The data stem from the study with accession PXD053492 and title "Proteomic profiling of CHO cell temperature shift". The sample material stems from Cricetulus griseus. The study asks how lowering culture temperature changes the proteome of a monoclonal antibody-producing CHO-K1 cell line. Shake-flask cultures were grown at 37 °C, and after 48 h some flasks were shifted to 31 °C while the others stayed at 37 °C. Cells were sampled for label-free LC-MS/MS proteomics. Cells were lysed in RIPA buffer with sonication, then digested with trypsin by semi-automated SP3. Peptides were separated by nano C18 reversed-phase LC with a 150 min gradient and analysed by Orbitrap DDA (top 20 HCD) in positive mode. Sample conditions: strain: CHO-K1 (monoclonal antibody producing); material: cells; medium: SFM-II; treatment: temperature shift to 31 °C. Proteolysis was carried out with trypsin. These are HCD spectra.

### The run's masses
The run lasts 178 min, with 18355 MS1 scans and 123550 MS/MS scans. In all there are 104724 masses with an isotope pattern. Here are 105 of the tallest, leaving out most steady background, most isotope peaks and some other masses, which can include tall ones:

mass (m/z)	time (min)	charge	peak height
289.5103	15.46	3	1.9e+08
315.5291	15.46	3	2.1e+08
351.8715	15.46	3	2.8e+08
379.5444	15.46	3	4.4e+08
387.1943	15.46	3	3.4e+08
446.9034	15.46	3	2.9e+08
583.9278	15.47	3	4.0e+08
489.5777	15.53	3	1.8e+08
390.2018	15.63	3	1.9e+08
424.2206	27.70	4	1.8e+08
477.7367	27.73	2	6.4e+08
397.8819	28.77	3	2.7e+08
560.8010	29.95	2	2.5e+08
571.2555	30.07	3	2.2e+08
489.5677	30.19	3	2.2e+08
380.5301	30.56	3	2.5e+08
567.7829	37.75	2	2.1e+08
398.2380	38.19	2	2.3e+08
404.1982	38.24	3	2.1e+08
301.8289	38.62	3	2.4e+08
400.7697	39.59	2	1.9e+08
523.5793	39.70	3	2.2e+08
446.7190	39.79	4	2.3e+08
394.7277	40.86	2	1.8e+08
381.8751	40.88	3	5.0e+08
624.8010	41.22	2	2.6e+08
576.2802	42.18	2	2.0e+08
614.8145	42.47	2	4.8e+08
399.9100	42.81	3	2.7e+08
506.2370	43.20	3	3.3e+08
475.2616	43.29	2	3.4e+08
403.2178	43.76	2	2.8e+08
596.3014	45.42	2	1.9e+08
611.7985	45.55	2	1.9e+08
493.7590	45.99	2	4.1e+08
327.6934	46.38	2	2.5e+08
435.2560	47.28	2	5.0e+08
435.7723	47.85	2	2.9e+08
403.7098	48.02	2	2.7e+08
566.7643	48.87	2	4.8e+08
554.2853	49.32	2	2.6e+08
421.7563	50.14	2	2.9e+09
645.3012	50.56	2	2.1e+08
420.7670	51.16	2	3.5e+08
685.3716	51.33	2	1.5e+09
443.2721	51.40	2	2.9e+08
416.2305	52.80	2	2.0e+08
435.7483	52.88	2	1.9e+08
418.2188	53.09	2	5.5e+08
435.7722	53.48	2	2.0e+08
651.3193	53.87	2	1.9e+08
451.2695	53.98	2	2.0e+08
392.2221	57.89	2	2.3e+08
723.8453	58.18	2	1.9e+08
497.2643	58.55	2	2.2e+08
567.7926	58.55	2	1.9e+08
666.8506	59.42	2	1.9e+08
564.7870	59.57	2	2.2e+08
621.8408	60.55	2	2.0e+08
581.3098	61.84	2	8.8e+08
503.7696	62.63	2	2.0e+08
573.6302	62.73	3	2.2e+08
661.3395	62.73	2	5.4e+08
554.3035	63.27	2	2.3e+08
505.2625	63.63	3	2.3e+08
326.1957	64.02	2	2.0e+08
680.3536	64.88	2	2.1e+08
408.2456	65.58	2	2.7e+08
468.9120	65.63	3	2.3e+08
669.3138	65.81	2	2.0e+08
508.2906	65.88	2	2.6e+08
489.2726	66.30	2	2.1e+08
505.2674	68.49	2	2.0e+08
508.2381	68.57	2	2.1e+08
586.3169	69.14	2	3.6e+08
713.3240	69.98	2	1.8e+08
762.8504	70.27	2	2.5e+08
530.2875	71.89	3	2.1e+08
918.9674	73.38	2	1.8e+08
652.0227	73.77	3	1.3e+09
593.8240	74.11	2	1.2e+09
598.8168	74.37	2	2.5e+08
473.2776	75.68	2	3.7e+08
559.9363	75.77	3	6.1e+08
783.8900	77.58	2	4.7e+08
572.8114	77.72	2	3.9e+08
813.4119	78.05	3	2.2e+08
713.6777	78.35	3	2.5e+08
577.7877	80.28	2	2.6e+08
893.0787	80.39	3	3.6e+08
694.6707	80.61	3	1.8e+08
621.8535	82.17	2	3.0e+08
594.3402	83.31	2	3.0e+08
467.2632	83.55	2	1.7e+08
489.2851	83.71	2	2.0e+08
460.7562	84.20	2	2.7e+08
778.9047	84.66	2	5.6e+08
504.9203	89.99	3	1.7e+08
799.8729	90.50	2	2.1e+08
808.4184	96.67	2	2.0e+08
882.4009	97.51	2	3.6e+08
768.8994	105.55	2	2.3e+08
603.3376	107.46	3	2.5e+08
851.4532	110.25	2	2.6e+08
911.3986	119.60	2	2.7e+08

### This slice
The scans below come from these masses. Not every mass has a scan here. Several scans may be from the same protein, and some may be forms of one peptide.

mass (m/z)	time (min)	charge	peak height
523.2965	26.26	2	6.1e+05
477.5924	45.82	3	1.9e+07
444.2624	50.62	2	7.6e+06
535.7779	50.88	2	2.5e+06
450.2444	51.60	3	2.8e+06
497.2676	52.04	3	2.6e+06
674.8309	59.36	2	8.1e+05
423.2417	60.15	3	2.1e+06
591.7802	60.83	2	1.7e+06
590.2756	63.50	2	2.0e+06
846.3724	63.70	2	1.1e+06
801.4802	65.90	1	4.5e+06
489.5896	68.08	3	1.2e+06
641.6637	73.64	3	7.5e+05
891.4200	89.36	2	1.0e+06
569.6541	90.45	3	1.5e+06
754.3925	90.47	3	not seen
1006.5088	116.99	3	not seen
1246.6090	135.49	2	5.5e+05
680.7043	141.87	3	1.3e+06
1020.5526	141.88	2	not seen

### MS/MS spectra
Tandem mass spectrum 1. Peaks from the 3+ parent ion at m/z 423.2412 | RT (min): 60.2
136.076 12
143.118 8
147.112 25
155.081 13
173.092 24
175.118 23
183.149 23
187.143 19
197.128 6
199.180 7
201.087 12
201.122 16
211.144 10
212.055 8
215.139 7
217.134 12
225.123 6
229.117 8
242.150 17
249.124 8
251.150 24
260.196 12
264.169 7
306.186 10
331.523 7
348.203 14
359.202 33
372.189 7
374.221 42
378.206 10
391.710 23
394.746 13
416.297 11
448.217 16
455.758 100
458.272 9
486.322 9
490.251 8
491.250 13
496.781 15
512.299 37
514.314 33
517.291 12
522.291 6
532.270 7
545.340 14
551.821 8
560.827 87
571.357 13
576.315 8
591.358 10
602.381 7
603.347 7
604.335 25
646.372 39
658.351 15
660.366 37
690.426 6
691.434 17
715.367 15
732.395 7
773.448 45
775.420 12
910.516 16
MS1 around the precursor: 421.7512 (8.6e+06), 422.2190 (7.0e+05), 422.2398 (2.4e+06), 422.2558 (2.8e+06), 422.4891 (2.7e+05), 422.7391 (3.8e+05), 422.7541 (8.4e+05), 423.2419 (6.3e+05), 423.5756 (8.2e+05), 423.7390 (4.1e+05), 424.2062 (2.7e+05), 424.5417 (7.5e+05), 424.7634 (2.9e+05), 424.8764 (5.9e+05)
Matched peaks:
147.112  y1 +K
416.297  y3 +IR
545.340  y4 +E
660.366  y5 +D
773.448  y6 +L
910.516  y7 +H
455.758  y7^2
512.299  y8^2 +L
560.827  y9^2 +P
374.221  y9^3
264.169  y4-H2O^2
551.821  y9-H2O^2
217.134  a2
348.203  int(PLH)
576.315  int(PLHLD)
Best candidate: FPLHLDEIRK - 0.99
From: carnosine N-methyltransferase (I79_024686, G3ILC2)

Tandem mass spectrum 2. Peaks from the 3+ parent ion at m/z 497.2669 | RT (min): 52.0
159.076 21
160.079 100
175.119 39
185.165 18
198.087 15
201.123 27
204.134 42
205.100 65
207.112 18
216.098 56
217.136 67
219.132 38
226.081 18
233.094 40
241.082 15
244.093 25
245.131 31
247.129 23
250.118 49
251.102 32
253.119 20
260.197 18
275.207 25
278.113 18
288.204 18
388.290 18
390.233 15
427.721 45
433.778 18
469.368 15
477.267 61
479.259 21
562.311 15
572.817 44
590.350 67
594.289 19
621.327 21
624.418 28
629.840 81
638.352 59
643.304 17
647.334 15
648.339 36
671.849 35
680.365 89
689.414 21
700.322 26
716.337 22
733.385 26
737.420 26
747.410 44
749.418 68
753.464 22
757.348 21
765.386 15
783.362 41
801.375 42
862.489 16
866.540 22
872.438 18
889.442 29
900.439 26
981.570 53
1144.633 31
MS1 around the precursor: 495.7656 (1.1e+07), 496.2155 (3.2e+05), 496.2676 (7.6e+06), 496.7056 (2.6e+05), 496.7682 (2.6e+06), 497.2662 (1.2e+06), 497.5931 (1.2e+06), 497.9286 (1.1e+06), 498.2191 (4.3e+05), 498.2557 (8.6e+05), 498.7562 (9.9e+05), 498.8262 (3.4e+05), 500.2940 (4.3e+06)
Matched peaks:
204.134  y2 +GK
390.233  y4 +SV
477.267  y5 +S
590.350  y6 +L
689.414  y7 +V
643.304  b5
700.322  b6 +G
801.375  b7 +T
900.439  b8 +V
594.289  b11^2 +LSS
783.362  b7-H2O
Best candidate: IREDEGTVLSSVGK - 0.99
From: CXXC-type zinc finger protein 1 (H671_2g6322, A0A061IEH2)
Further peaks fit a co-eluting peptide: MTNYDIEHVIKK [z=3] - b2 233.094, y2 275.207, y3 388.290, y5 624.418, y6 753.464, y7 866.540, y8 981.570, y9 1144.633

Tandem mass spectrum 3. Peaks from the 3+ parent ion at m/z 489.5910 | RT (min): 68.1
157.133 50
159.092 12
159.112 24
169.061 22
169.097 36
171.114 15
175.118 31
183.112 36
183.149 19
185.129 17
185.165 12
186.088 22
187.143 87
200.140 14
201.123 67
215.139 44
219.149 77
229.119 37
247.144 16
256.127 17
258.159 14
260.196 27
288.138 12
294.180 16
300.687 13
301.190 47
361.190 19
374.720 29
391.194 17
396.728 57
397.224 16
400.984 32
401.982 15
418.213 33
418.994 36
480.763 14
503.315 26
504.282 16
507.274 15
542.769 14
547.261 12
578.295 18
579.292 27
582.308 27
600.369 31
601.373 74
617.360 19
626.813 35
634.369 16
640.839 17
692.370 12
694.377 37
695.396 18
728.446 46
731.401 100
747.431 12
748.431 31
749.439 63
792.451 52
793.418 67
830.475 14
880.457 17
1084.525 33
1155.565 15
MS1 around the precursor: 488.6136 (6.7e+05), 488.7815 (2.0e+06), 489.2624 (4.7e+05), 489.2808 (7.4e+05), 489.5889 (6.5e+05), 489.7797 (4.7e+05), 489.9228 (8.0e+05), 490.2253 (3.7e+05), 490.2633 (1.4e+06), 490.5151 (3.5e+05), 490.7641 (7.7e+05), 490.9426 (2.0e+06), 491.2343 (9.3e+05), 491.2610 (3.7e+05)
Matched peaks:
260.196  y2 +LK
503.315  y4 +DK
1084.525  y9
542.769  y9^2
1155.565  y10 +A
578.295  y10^2
626.813  y11^2 +P
418.213  y11^3
215.139  b2 +IT
294.180  b3-H2O
187.143  a2
Best candidate: ITPASTFDMDKLK - 0.99
From: carnosine N-methyltransferase (I79_024686, G3ILC2)

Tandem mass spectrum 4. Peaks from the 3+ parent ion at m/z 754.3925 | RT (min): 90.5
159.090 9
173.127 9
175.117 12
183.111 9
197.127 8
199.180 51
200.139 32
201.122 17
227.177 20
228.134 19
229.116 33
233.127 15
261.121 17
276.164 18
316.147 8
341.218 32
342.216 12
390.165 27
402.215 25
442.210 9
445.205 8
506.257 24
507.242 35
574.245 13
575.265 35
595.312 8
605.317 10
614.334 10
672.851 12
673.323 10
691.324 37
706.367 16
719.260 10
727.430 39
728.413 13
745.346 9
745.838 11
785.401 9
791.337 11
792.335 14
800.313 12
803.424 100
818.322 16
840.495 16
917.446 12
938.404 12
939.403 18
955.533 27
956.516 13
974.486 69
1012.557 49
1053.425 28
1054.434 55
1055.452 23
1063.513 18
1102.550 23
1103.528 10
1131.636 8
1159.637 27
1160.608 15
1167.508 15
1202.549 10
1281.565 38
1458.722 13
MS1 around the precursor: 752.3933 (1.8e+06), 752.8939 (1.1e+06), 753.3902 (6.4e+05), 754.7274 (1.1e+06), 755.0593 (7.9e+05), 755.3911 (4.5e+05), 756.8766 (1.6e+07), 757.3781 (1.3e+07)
Matched peaks:
175.117  y1 +R
276.164  y2 +T
506.257  y4 +TE
605.317  y5 +V
706.367  y6 +T
803.424  y7 +P
402.215  y7^2
974.486  y9 +GN
1102.550  y10 +Q
614.334  b6
727.430  b7 +L
840.495  b8 +L
955.533  b9 +D
1012.557  b10 +G
1159.637  b11 +F
672.851  b13^2 +QG
1458.722  b14 +N
785.401  y7-H2O
917.446  y17-H2O^2
Best candidate: RPVGGFLLDGFQGNPTVTETR - 0.99
From: Queuine tRNA-ribosyltransferase accessory subunit 2 (QTRT2, G3H071)
Further peaks fit a co-eluting peptide: LINIDFTDPDESK [z=2] - b3 341.218, y5 575.265, y7 791.337, y8 938.404, y9 1053.425

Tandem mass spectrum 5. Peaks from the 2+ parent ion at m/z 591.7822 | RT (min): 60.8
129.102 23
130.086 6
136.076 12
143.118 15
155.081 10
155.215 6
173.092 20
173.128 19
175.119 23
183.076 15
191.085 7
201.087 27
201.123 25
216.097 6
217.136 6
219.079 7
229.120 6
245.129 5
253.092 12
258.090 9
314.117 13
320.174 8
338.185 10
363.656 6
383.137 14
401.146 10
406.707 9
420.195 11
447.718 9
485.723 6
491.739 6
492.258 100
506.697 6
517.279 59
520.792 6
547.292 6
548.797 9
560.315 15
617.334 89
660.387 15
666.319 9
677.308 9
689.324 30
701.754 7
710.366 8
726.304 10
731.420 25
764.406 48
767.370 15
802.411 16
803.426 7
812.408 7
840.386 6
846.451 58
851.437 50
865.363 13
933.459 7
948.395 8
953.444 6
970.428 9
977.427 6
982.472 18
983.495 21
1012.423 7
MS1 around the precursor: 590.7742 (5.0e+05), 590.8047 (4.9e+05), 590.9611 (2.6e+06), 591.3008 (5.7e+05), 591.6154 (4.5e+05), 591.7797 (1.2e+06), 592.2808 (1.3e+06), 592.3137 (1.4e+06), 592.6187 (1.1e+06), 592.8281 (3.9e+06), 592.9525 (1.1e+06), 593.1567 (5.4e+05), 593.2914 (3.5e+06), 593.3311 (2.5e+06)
Matched peaks:
175.119  y1 +R
560.315  y5
617.334  y6 +G
764.406  y7 +F
851.437  y8 +S
982.472  y9 +M
491.739  y9^2
201.087  b2 +EA
183.076  b2-H2O
314.117  b3-H2O
401.146  b4-H2O
173.092  a2
Best candidate: EAMSFGGQSLR - 0.99
From: Zinc finger CCCH type, antiviral 1 (Zc3hav1, G3HH79)
Further peaks fit a co-eluting peptide: DSKHEELMLGDPC(cam)LK [z=3] - y4 517.279, y6 689.324, b6 726.304, y7 802.411, b8 970.428

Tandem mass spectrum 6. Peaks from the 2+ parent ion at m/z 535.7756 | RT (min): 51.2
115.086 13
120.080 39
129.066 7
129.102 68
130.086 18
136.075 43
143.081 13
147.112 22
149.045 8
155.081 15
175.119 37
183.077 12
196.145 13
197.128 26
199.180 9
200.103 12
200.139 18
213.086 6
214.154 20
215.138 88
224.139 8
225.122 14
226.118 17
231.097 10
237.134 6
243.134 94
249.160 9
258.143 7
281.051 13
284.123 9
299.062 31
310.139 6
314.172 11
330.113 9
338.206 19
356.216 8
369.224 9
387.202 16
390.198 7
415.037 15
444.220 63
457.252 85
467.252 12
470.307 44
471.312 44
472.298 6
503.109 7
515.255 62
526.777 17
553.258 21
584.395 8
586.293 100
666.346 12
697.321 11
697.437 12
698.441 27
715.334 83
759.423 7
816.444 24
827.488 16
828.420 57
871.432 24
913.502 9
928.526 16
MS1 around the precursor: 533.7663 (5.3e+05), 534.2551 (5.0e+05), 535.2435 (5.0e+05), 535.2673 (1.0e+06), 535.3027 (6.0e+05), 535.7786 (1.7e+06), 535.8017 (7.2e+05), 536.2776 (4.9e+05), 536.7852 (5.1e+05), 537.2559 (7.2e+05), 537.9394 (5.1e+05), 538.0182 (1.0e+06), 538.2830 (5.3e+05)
Matched peaks:
175.119  y1 +R
387.202  y3 +PD
444.220  y4 +G
515.255  y5 +A
586.293  y6 +A
715.334  y7 +E
828.420  y8 +L
243.134  b2 +EL
356.216  b3 +L
697.321  y7-H2O
225.122  b2-H2O
338.206  b3-H2O
467.252  b4-H2O
666.346  b7-H2O
215.138  a2
526.777  precursor-H2O^2
115.086  int(AA-CO)
129.066  int(AG)
143.081  int(AA)
155.081  int(GP)
200.103  int(AAG)
213.086  int(PD)
226.118  int(AGP)
314.172  int(LEA)
Best candidate: ELLEAAGPDR - 0.99
From: Zinc finger CCCH type, antiviral 1 (Zc3hav1, G3HH79)

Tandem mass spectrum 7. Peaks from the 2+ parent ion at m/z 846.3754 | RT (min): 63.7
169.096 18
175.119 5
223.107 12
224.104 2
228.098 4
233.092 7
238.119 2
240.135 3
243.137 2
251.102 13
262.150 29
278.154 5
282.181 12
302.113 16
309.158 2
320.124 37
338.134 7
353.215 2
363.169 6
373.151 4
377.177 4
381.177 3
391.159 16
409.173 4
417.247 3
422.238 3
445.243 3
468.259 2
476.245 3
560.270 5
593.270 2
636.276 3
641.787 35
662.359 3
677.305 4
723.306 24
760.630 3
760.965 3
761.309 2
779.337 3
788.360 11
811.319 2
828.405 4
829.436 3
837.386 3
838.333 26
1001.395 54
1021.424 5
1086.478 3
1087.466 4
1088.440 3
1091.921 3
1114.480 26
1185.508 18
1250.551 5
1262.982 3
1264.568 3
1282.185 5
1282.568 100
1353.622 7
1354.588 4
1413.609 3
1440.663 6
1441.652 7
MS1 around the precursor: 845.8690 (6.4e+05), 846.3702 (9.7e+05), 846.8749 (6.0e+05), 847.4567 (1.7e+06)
Matched peaks:
175.119  y1 +R
262.150  y2 +S
377.177  y3 +D
476.245  y4 +V
636.276  y5 +C(cam)
723.306  y6 +S
838.333  y7 +D
1001.395  y8 +Y
1114.480  y9 +L
1185.508  y10 +A
1282.568  y11 +P
641.787  y11^2
677.305  y12^2 +A
251.102  b2 +YS
338.134  b3 +S
409.173  b4 +A
1264.568  y11-H2O
233.092  b2-H2O
320.124  b3-H2O
391.159  b4-H2O
223.107  a2
381.177  a4
169.096  int(AP)
240.135  int(APA)
282.181  int(PAL)
353.215  int(APAL)
445.243  int(PALY)
560.270  int(PALYD)
Best candidate: YSSAPALYDSC(cam)VDSR selected as M+1 - 0.99
From: Zinc finger CCCH type, antiviral 1 (Zc3hav1, G3HH79)

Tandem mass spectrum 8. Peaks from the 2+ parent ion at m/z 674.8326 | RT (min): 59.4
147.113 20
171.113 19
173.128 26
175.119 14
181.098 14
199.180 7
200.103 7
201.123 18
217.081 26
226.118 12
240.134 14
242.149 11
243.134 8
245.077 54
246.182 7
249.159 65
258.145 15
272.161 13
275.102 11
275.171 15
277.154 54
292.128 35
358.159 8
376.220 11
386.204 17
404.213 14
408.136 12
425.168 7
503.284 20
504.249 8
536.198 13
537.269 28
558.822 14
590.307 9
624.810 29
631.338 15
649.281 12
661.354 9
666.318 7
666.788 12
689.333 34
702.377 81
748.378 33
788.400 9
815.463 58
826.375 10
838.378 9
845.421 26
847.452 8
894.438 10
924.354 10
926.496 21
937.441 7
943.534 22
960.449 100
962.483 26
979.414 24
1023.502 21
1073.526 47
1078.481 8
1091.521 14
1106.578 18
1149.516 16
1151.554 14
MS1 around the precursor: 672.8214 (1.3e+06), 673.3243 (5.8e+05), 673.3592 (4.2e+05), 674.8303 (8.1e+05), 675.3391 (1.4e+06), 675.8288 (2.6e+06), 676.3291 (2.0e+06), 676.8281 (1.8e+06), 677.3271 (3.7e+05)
Matched peaks:
147.113  y1 +K
275.171  y2 +Q
376.220  y3 +T
590.307  y5 +DV
661.354  y6 +A
748.378  y7 +S
847.452  y8 +V
962.483  y9 +D
1091.521  y10 +E
258.145  b3 +GSL
240.134  b3-H2O
666.318  precursor-NH3^2
Best candidate: GSLEDVSADVTQK - 0.99
From: Zinc finger CCCH type, antiviral 1 (Zc3hav1, G3HH79)

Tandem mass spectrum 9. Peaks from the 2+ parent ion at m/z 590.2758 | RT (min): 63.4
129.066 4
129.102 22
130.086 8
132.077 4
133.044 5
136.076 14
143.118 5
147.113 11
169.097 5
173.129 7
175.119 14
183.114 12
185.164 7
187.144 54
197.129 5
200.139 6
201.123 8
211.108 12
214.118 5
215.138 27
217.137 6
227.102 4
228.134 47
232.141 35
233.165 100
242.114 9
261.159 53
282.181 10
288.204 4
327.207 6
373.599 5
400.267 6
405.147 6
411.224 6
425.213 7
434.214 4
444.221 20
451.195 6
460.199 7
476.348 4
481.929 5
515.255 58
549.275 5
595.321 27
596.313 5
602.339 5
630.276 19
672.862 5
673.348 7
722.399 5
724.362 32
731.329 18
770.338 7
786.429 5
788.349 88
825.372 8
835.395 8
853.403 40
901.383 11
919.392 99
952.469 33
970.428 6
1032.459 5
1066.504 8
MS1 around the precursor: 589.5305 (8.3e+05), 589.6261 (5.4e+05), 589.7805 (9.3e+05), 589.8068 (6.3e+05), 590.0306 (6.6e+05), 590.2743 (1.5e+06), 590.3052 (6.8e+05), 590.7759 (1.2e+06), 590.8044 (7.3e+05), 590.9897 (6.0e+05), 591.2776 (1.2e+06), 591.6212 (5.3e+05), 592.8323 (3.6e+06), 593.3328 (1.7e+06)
Matched peaks:
175.119  y1 +R
232.141  y2 +G
444.221  y4 +PD
515.255  y5 +A
630.276  y6 +D
731.329  y7 +T
788.349  y8 +G
919.392  y9 +M
460.199  y9^2
1032.459  y10 +L
261.159  b2 +FL
770.338  y8-H2O
901.383  y9-H2O
451.195  y9-H2O^2
233.165  a2
169.097  int(AP)
Best candidate: FLMGTDAPDGR - 0.99
From: T-complex protein 1 subunit zeta (H671_4g12862, A0A061I221)
Further peaks fit a co-eluting peptide: LNVEEGLYSR [z=2] - b2 228.134, y3 425.213, y5 595.321, y6 724.362, y7 853.403, y8 952.469

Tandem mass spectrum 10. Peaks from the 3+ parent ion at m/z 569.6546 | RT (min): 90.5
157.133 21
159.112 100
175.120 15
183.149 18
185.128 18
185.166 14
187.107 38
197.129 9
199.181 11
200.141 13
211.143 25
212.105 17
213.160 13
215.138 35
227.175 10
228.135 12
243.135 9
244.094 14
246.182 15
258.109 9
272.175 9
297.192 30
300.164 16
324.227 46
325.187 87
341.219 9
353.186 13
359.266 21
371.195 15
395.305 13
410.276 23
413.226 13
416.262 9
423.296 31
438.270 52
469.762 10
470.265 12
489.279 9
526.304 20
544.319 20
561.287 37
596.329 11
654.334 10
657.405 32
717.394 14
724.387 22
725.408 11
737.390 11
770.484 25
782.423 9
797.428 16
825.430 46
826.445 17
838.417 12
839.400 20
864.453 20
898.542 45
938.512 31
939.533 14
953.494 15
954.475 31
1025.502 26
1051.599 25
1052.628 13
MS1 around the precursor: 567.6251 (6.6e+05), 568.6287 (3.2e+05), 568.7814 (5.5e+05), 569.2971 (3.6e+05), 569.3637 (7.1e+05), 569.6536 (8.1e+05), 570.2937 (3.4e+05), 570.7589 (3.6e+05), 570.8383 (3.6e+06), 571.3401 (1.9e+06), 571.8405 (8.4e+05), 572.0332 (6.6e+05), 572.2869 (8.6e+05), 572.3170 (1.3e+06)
Matched peaks:
175.120  y1 +R
596.329  y6
724.387  y8 +GA
825.430  y9 +T
413.226  y9^2
938.512  y10 +I
469.762  y10^2
1051.599  y11 +L
526.304  y11^2
725.408  y15^2
187.107  b2 +SV
159.112  a2
228.135  int(VAG)
258.109  int(AGE)
371.195  int(AGEL)
Best candidate: SVAGELVLITGAGHGIGR - 0.90
From: Estradiol 17-beta-dehydrogenase 11 (Hsd17b11, A0A3L7INX4)

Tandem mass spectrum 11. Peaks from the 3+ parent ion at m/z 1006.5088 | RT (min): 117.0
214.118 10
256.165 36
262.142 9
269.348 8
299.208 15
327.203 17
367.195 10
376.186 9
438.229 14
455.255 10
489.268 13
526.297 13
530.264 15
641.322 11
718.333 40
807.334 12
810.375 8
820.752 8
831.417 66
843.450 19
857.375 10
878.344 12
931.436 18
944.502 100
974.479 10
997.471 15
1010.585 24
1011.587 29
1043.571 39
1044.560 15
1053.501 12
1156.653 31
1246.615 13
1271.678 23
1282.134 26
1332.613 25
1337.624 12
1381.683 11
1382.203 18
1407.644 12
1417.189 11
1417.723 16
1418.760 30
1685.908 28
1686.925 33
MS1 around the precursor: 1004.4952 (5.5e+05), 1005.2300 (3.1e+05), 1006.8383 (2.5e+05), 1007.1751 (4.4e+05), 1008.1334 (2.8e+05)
Matched peaks:
262.142  y2 +DK
489.268  y4 +NL
718.333  y6 +ND
831.417  y7 +I
944.502  y8 +I
1043.571  y9 +V
1156.653  y10 +L
1271.678  y11 +D
1418.760  y12 +F
1685.908  y15 +PGL
843.450  y15^2
1246.615  y22^2
1282.134  y23^2 +A
1381.683  y25^2 +AQ
1417.189  y26^2 +A
256.165  b3 +LAA
327.203  b4 +A
455.255  b5 +Q
526.297  b6 +A
641.322  b7 +D
1332.613  b13
931.436  b18^2
438.229  b5-NH3
299.208  a4
214.118  int(AAA)
376.186  int(LFD)
1686.925  y15+i
Best candidate: LAAAQADMESSKEPGLFDLVIINDNLDK - 0.99
From: a variant or close relative of Guanylate kinase (Guk1, A0A9J7JVU2)

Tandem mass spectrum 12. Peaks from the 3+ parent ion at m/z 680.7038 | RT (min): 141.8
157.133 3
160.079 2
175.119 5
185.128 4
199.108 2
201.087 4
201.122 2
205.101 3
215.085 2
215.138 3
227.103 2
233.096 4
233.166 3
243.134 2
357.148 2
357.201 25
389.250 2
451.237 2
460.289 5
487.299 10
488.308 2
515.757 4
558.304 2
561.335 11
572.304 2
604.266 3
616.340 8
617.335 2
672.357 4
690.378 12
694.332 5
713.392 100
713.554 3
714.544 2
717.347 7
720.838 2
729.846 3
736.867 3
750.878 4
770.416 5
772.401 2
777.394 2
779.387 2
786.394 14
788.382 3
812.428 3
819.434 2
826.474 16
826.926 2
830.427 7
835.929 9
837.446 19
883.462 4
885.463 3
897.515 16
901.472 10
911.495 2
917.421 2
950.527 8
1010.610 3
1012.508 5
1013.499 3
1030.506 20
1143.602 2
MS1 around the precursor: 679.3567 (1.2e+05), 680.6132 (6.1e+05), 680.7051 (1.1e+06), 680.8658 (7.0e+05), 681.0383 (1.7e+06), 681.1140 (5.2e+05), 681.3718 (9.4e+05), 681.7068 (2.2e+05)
Matched peaks:
175.119  y1 +R
487.299  y4 +AQL
616.340  y5 +E
713.392  y6 +P
357.201  y6^2
826.474  y7 +L
897.515  y8 +A
1010.610  y9 +I
233.096  b2 +MT
604.266  b5 +LEE
717.347  b6 +L
830.427  b7 +L
901.472  b8 +A
1030.506  b9 +E
1143.602  b10 +I
215.085  b2-H2O
812.428  b7-H2O
883.462  b8-H2O
1012.508  b9-H2O
205.101  a2
157.133  int(LA-CO)
185.128  int(LA)
199.108  int(PE-CO)
201.087  int(AE)
215.138  int(TL)
227.103  int(PE)
243.134  int(LE)
Best candidate: MTLEELLAEIALPEAQLR - 0.99
From: Zinc finger CCCH type, antiviral 1 (Zc3hav1, G3HH79)
Further peaks fit a co-eluting peptide: VKEDEDDKTVLDLAVVLFETATLR [z=4] - y3 389.250, y4 460.289, y5 561.335, y6 690.378, y7 837.446, y8 950.527

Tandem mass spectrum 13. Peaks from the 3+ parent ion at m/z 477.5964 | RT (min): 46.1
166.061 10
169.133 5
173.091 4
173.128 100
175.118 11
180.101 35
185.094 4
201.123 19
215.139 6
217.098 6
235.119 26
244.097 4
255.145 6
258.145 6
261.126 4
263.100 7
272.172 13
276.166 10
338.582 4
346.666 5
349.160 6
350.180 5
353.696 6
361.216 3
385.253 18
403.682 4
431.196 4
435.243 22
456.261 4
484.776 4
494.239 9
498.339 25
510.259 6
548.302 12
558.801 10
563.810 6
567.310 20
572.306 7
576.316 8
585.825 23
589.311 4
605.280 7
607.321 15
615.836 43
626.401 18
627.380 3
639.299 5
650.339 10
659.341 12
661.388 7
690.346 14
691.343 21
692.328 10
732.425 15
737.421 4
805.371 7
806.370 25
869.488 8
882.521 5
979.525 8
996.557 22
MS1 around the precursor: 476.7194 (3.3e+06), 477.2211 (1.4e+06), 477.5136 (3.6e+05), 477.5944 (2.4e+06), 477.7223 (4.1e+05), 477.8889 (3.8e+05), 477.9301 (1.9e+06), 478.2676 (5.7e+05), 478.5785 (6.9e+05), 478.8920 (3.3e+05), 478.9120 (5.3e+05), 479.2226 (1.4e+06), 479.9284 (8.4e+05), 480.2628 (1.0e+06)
Matched peaks:
175.118  y1 +R
272.172  y2 +P
385.253  y3 +L
498.339  y4 +L
626.401  y5 +Q
882.521  y7 +QQ
996.557  y8 +N
567.310  y9^2 +H
615.836  y10^2 +P
201.123  b2 +SL
255.145  y2-NH3
737.421  y6-NH3
979.525  y8-NH3
558.801  y9-NH3^2
607.321  y10-NH3^2
173.128  a2
235.119  int(PH)
349.160  int(PHN)
605.280  int(PHNQQ)
Best candidate: SLPHNQQQLLPR - 0.99
From: carnosine N-methyltransferase (I79_024686, G3ILC2)

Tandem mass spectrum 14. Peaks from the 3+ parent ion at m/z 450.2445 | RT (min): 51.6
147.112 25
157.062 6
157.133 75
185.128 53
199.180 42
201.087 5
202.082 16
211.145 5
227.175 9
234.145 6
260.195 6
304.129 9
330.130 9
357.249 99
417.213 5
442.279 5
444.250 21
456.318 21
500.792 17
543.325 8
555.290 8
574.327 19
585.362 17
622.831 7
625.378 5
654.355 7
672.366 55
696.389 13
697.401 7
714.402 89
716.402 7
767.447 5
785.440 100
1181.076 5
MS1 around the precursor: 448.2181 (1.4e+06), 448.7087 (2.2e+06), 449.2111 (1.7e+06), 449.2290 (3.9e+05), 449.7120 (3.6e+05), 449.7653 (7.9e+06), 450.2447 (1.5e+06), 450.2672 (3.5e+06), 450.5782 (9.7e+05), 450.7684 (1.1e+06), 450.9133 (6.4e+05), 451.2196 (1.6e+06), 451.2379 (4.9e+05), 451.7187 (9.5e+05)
Matched peaks: none
Best candidate: no reliable match
Some peaks fit a peptide that may have been co-isolated: LAEEVPLK [z=2] - y1 147.112, b2 185.128, y2 260.195, y3 357.249, y4 456.318, y5 585.362, y6 714.402, y7 785.440

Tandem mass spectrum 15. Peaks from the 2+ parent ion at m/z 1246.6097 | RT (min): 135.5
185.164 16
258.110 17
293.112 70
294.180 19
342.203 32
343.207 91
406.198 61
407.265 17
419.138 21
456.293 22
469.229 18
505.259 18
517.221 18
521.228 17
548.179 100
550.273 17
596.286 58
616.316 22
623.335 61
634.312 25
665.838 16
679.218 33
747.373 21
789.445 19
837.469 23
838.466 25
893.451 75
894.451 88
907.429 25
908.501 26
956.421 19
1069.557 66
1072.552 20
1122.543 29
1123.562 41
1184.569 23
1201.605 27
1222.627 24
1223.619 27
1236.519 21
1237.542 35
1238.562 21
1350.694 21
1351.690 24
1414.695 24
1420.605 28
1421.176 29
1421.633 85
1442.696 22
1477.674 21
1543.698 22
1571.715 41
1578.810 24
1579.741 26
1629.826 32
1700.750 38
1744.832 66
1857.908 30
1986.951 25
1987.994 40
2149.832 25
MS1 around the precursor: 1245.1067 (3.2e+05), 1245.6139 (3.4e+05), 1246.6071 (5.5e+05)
Matched peaks:
294.180  y2 +FK
407.265  y3 +L
623.335  y5 +SE
837.469  y7 +TI
908.501  y8 +A
1414.695  y12
1629.826  y14 +SQ
1744.832  y15 +D
1857.908  y16 +L
1986.951  y17 +E
293.112  b2 +YE
406.198  b3 +L
505.259  b4 +V
634.312  b5 +E
342.203  int(ELV)
838.466  y7+i
Best candidate: YELVELDSQDVEYATISELFK selected as M+1 - 0.99
From: Zinc finger CCCH type, antiviral 1 (Zc3hav1, G3HH79)

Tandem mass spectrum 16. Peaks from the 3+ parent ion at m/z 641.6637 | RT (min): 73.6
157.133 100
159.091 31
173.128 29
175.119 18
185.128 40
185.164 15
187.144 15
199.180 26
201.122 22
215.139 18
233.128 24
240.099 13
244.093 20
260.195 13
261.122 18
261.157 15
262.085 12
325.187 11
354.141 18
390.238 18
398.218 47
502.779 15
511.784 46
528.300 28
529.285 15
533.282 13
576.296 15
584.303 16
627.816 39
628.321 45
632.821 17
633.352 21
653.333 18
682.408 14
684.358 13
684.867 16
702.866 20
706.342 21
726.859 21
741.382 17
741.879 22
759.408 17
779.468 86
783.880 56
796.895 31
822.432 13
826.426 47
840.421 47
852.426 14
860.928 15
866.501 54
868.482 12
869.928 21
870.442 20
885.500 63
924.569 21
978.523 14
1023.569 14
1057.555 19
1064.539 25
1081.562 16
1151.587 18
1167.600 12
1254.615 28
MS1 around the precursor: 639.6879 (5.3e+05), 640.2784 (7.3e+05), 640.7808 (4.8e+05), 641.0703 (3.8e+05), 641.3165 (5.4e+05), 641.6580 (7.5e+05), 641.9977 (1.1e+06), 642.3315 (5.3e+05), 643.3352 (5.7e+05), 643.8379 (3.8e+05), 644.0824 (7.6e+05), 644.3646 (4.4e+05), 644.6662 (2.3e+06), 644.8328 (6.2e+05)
Matched peaks:
260.195  y2 +LK
187.144  y3^2 +L
866.501  y7
1167.600  y10 +GED
584.303  y10^2
1254.615  y11 +S
627.816  y11^2
684.358  y12^2 +L
741.382  y13^2 +N
869.928  y15^2 +EQ
185.128  b2 +AL
796.895  y14-NH3^2
860.928  y15-H2O^2
157.133  a2
628.321  y11^2+i
741.879  y13^2+i
Best candidate: ALEQNLSGEDHVQELLK - 0.99
From: Golgin subfamily A member 1 (Golga1, G3HZI4)

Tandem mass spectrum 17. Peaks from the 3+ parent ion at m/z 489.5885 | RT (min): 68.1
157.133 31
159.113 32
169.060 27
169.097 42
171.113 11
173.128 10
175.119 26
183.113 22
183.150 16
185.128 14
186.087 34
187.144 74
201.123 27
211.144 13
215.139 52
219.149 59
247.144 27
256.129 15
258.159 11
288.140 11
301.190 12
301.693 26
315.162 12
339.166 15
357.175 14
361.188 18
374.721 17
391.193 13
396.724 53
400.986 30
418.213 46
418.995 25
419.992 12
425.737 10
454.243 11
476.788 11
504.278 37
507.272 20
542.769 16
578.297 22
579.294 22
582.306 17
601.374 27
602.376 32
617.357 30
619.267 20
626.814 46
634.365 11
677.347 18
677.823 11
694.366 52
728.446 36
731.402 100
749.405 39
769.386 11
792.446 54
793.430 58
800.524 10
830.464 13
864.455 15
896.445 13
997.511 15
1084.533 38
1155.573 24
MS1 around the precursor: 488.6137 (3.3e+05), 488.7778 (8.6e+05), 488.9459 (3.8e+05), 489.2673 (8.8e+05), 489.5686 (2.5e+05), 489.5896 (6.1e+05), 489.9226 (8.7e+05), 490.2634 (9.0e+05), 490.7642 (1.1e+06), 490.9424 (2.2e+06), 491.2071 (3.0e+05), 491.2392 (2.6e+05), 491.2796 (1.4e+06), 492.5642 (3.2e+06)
The same precursor as scan 3 and at about the same time. The peaks in common include that scan's b2, y9, y9^2, y10, y10^2, y11^2 and y11^3.
Matched peaks:
634.365  y5
896.445  y7 +FD
997.511  y8 +T
1084.533  y9 +S
542.769  y9^2
1155.573  y10 +A
578.297  y10^2
626.814  y11^2 +P
418.213  y11^3
677.347  y12^2 +T
215.139  b2 +IT
187.144  a2
Best candidate: ITPASTFDMDKLK - 0.99
From: carnosine N-methyltransferase (I79_024686, G3ILC2)

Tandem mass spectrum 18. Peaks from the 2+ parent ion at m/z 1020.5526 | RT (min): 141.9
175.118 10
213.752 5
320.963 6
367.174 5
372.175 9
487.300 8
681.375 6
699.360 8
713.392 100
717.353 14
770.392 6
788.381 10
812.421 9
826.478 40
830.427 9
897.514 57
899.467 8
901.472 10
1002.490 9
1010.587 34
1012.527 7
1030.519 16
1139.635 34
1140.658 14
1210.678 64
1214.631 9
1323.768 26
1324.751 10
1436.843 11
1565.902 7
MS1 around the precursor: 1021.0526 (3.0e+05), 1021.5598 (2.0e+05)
Same neutral mass as scan 12, in a different charge state and at about the same time. Recurring here: that scan's b8, b9, y1, y4, y6, y7, y8 and y9.
Matched peaks:
175.118  y1 +R
487.300  y4 +AQL
713.392  y6 +PE
826.478  y7 +L
897.514  y8 +A
1010.587  y9 +I
1139.635  y10 +E
1210.678  y11 +A
1323.768  y12 +L
1436.843  y13 +L
1565.902  y14 +E
717.353  b6
830.427  b7 +L
901.472  b8 +A
1030.519  b9 +E
1214.631  b11 +IA
812.421  b7-H2O
372.175  int(LEE)
Best candidate: MTLEELLAEIALPEAQLR - 0.99
From: Zinc finger CCCH type, antiviral 1 (Zc3hav1, G3HH79)

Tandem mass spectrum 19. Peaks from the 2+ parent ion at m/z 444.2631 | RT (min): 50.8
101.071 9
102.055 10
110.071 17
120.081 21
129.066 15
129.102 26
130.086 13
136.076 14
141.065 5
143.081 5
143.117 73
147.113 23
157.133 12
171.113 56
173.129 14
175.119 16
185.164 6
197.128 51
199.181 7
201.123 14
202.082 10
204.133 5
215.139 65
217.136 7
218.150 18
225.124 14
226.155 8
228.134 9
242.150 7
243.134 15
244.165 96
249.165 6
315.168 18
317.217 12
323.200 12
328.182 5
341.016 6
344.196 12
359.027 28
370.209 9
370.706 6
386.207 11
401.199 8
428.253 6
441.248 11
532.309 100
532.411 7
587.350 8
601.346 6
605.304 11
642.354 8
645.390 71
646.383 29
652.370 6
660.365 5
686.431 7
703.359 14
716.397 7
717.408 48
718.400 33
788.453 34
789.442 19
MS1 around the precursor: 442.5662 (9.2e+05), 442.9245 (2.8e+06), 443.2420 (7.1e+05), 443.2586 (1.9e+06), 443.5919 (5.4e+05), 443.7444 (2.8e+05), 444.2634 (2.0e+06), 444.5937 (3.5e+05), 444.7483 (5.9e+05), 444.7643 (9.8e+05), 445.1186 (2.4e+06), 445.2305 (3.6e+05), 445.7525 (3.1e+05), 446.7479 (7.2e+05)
Matched peaks:
147.113  y1 +K
204.133  y2 +G
317.217  y3 +L
646.383  y6 +SEI
717.408  y7 +A
788.453  y8 +A
171.113  b2 +VA
242.150  b3 +A
129.102  y1-H2O
130.086  y1-NH3
143.117  a2
102.055  imm(E)
Best candidate: VAASEILGK - 0.99
From: Zinc finger CCCH type, antiviral 1 (Zc3hav1, G3HH79)

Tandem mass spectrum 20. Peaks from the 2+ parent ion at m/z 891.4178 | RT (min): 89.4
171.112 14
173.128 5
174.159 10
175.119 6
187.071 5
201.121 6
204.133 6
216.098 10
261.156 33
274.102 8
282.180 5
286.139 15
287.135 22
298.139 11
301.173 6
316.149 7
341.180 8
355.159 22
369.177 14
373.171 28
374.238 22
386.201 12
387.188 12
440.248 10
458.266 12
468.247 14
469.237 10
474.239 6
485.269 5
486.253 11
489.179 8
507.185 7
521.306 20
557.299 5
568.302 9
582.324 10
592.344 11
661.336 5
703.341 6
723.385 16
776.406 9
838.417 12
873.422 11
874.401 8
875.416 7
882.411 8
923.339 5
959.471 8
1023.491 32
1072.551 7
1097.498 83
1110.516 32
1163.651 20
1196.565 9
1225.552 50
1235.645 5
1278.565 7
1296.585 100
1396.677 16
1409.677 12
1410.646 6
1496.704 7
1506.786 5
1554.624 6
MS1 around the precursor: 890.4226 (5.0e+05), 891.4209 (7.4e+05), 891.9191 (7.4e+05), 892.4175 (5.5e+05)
Matched peaks:
204.133  y2 +GK
261.156  y3 +G
374.238  y4 +L
521.306  y5 +F
592.344  y6 +A
723.385  y7 +M
838.417  y8 +D
1023.491  y10 +GQ
1110.516  y11 +S
1225.552  y12 +D
1296.585  y13 +A
1409.677  y14 +I
1496.704  y15 +S
171.112  b2 +VA
286.139  b3 +D
373.171  b4 +S
486.253  b5 +I
557.299  b6 +A
1278.565  y13-H2O
355.159  b4-H2O
468.247  b5-H2O
882.411  precursor-H2O^2
173.128  int(SI-CO)
187.071  int(AD)
201.121  int(SI)
274.102  int(ADS)
298.139  int(DSI-H2O)
316.149  int(DSI)
387.188  int(ADSI)
Best candidate: VADSIADSGQDMAFLGGK - 0.99
From: Zinc finger CCCH type, antiviral 1 (Zc3hav1, G3HH79)

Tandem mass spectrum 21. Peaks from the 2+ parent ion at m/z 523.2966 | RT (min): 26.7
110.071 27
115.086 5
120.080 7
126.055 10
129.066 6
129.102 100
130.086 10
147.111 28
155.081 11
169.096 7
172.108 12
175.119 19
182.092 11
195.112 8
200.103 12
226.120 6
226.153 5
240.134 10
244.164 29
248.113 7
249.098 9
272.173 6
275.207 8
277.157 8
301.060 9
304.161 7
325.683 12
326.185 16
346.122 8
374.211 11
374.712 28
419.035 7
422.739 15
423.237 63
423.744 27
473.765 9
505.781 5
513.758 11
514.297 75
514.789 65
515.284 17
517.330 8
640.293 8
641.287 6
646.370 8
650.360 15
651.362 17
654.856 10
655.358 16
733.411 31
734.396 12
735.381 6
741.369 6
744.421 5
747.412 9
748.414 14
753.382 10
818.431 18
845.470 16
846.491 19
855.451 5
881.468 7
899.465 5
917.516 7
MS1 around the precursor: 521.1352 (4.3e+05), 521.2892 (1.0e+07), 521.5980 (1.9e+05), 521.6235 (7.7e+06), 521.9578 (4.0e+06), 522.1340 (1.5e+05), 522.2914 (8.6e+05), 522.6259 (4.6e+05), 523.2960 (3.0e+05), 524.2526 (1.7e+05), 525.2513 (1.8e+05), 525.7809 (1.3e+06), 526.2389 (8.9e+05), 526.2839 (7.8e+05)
Matched peaks:
147.111  y1 +K
275.207  y2 +K
517.330  y4 +EI
646.370  y5 +E
733.411  y6 +S
846.491  y7 +L
423.744  y7^2
917.516  y8 +A
200.103  b2 +QA
899.465  b8
129.102  y1-H2O
130.086  y1-NH3
182.092  b2-H2O
640.293  b6-H2O
641.287  b6-NH3
753.382  b7-H2O
881.468  b8-H2O
172.108  a2
514.297  precursor-H2O^2
514.789  precursor-NH3^2
346.122  int(SEE)
Best candidate: QALSEEIKK - 0.99
From: Guanylate kinase (Guk1, A0A9J7JVU2)

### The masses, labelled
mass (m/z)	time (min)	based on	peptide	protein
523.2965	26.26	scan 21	QALSEEIKK	Guk1
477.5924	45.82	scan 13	SLPHNQQQLLPR	carnosine N-methyltransferase (G3ILC2)
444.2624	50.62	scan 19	VAASEILGK	Zc3hav1
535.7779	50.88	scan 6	ELLEAAGPDR	Zc3hav1
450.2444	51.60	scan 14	no label	-
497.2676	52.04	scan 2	IREDEGTVLSSVGK	CXXC-type zinc finger protein 1 (A0A061IEH2)
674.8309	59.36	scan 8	GSLEDVSADVTQK	Zc3hav1
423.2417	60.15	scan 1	FPLHLDEIRK	carnosine N-methyltransferase (G3ILC2)
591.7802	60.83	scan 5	EAMSFGGQSLR	Zc3hav1
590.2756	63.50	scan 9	FLMGTDAPDGR	T-complex protein 1 subunit zeta (A0A061I221)
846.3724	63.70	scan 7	YSSAPALYDSC(cam)VDSR selected as M+1	Zc3hav1
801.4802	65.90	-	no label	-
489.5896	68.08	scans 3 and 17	ITPASTFDMDKLK	carnosine N-methyltransferase (G3ILC2)
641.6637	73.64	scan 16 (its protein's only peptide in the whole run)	ALEQNLSGEDHVQELLK	Golga1 (rests on one peptide)
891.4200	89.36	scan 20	VADSIADSGQDMAFLGGK	Zc3hav1
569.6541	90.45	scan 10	SVAGELVLITGAGHGIGR	Hsd17b11
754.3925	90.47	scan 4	RPVGGFLLDGFQGNPTVTETR	QTRT2
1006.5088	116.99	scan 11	LAAAQADMESSKEPGLFDLVIINDNLDK	a variant or close relative of Guk1
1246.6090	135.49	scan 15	YELVELDSQDVEYATISELFK selected as M+1	Zc3hav1
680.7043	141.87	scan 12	MTLEELLAEIALPEAQLR	Zc3hav1
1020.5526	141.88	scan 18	MTLEELLAEIALPEAQLR	Zc3hav1

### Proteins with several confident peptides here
- Scans 1, 3, 13 and 17: 3 peptides of carnosine N-methyltransferase (I79_024686, G3ILC2). These scans cover residues 161-182 and 215-227 of its 439 residues.
- Scans 5, 6, 7, 8, 12, 15, 18, 19 and 20: 8 peptides of Zinc finger CCCH type, antiviral 1 (Zc3hav1, G3HH79). These scans cover residues 21-48, 280-292, 437-454, 502-512, 543-551, 811-831 and 941-955 of its 989 residues.
- Scans 11 and 21: 2 peptides of Guanylate kinase (Guk1, A0A9J7JVU2) or of its close relatives.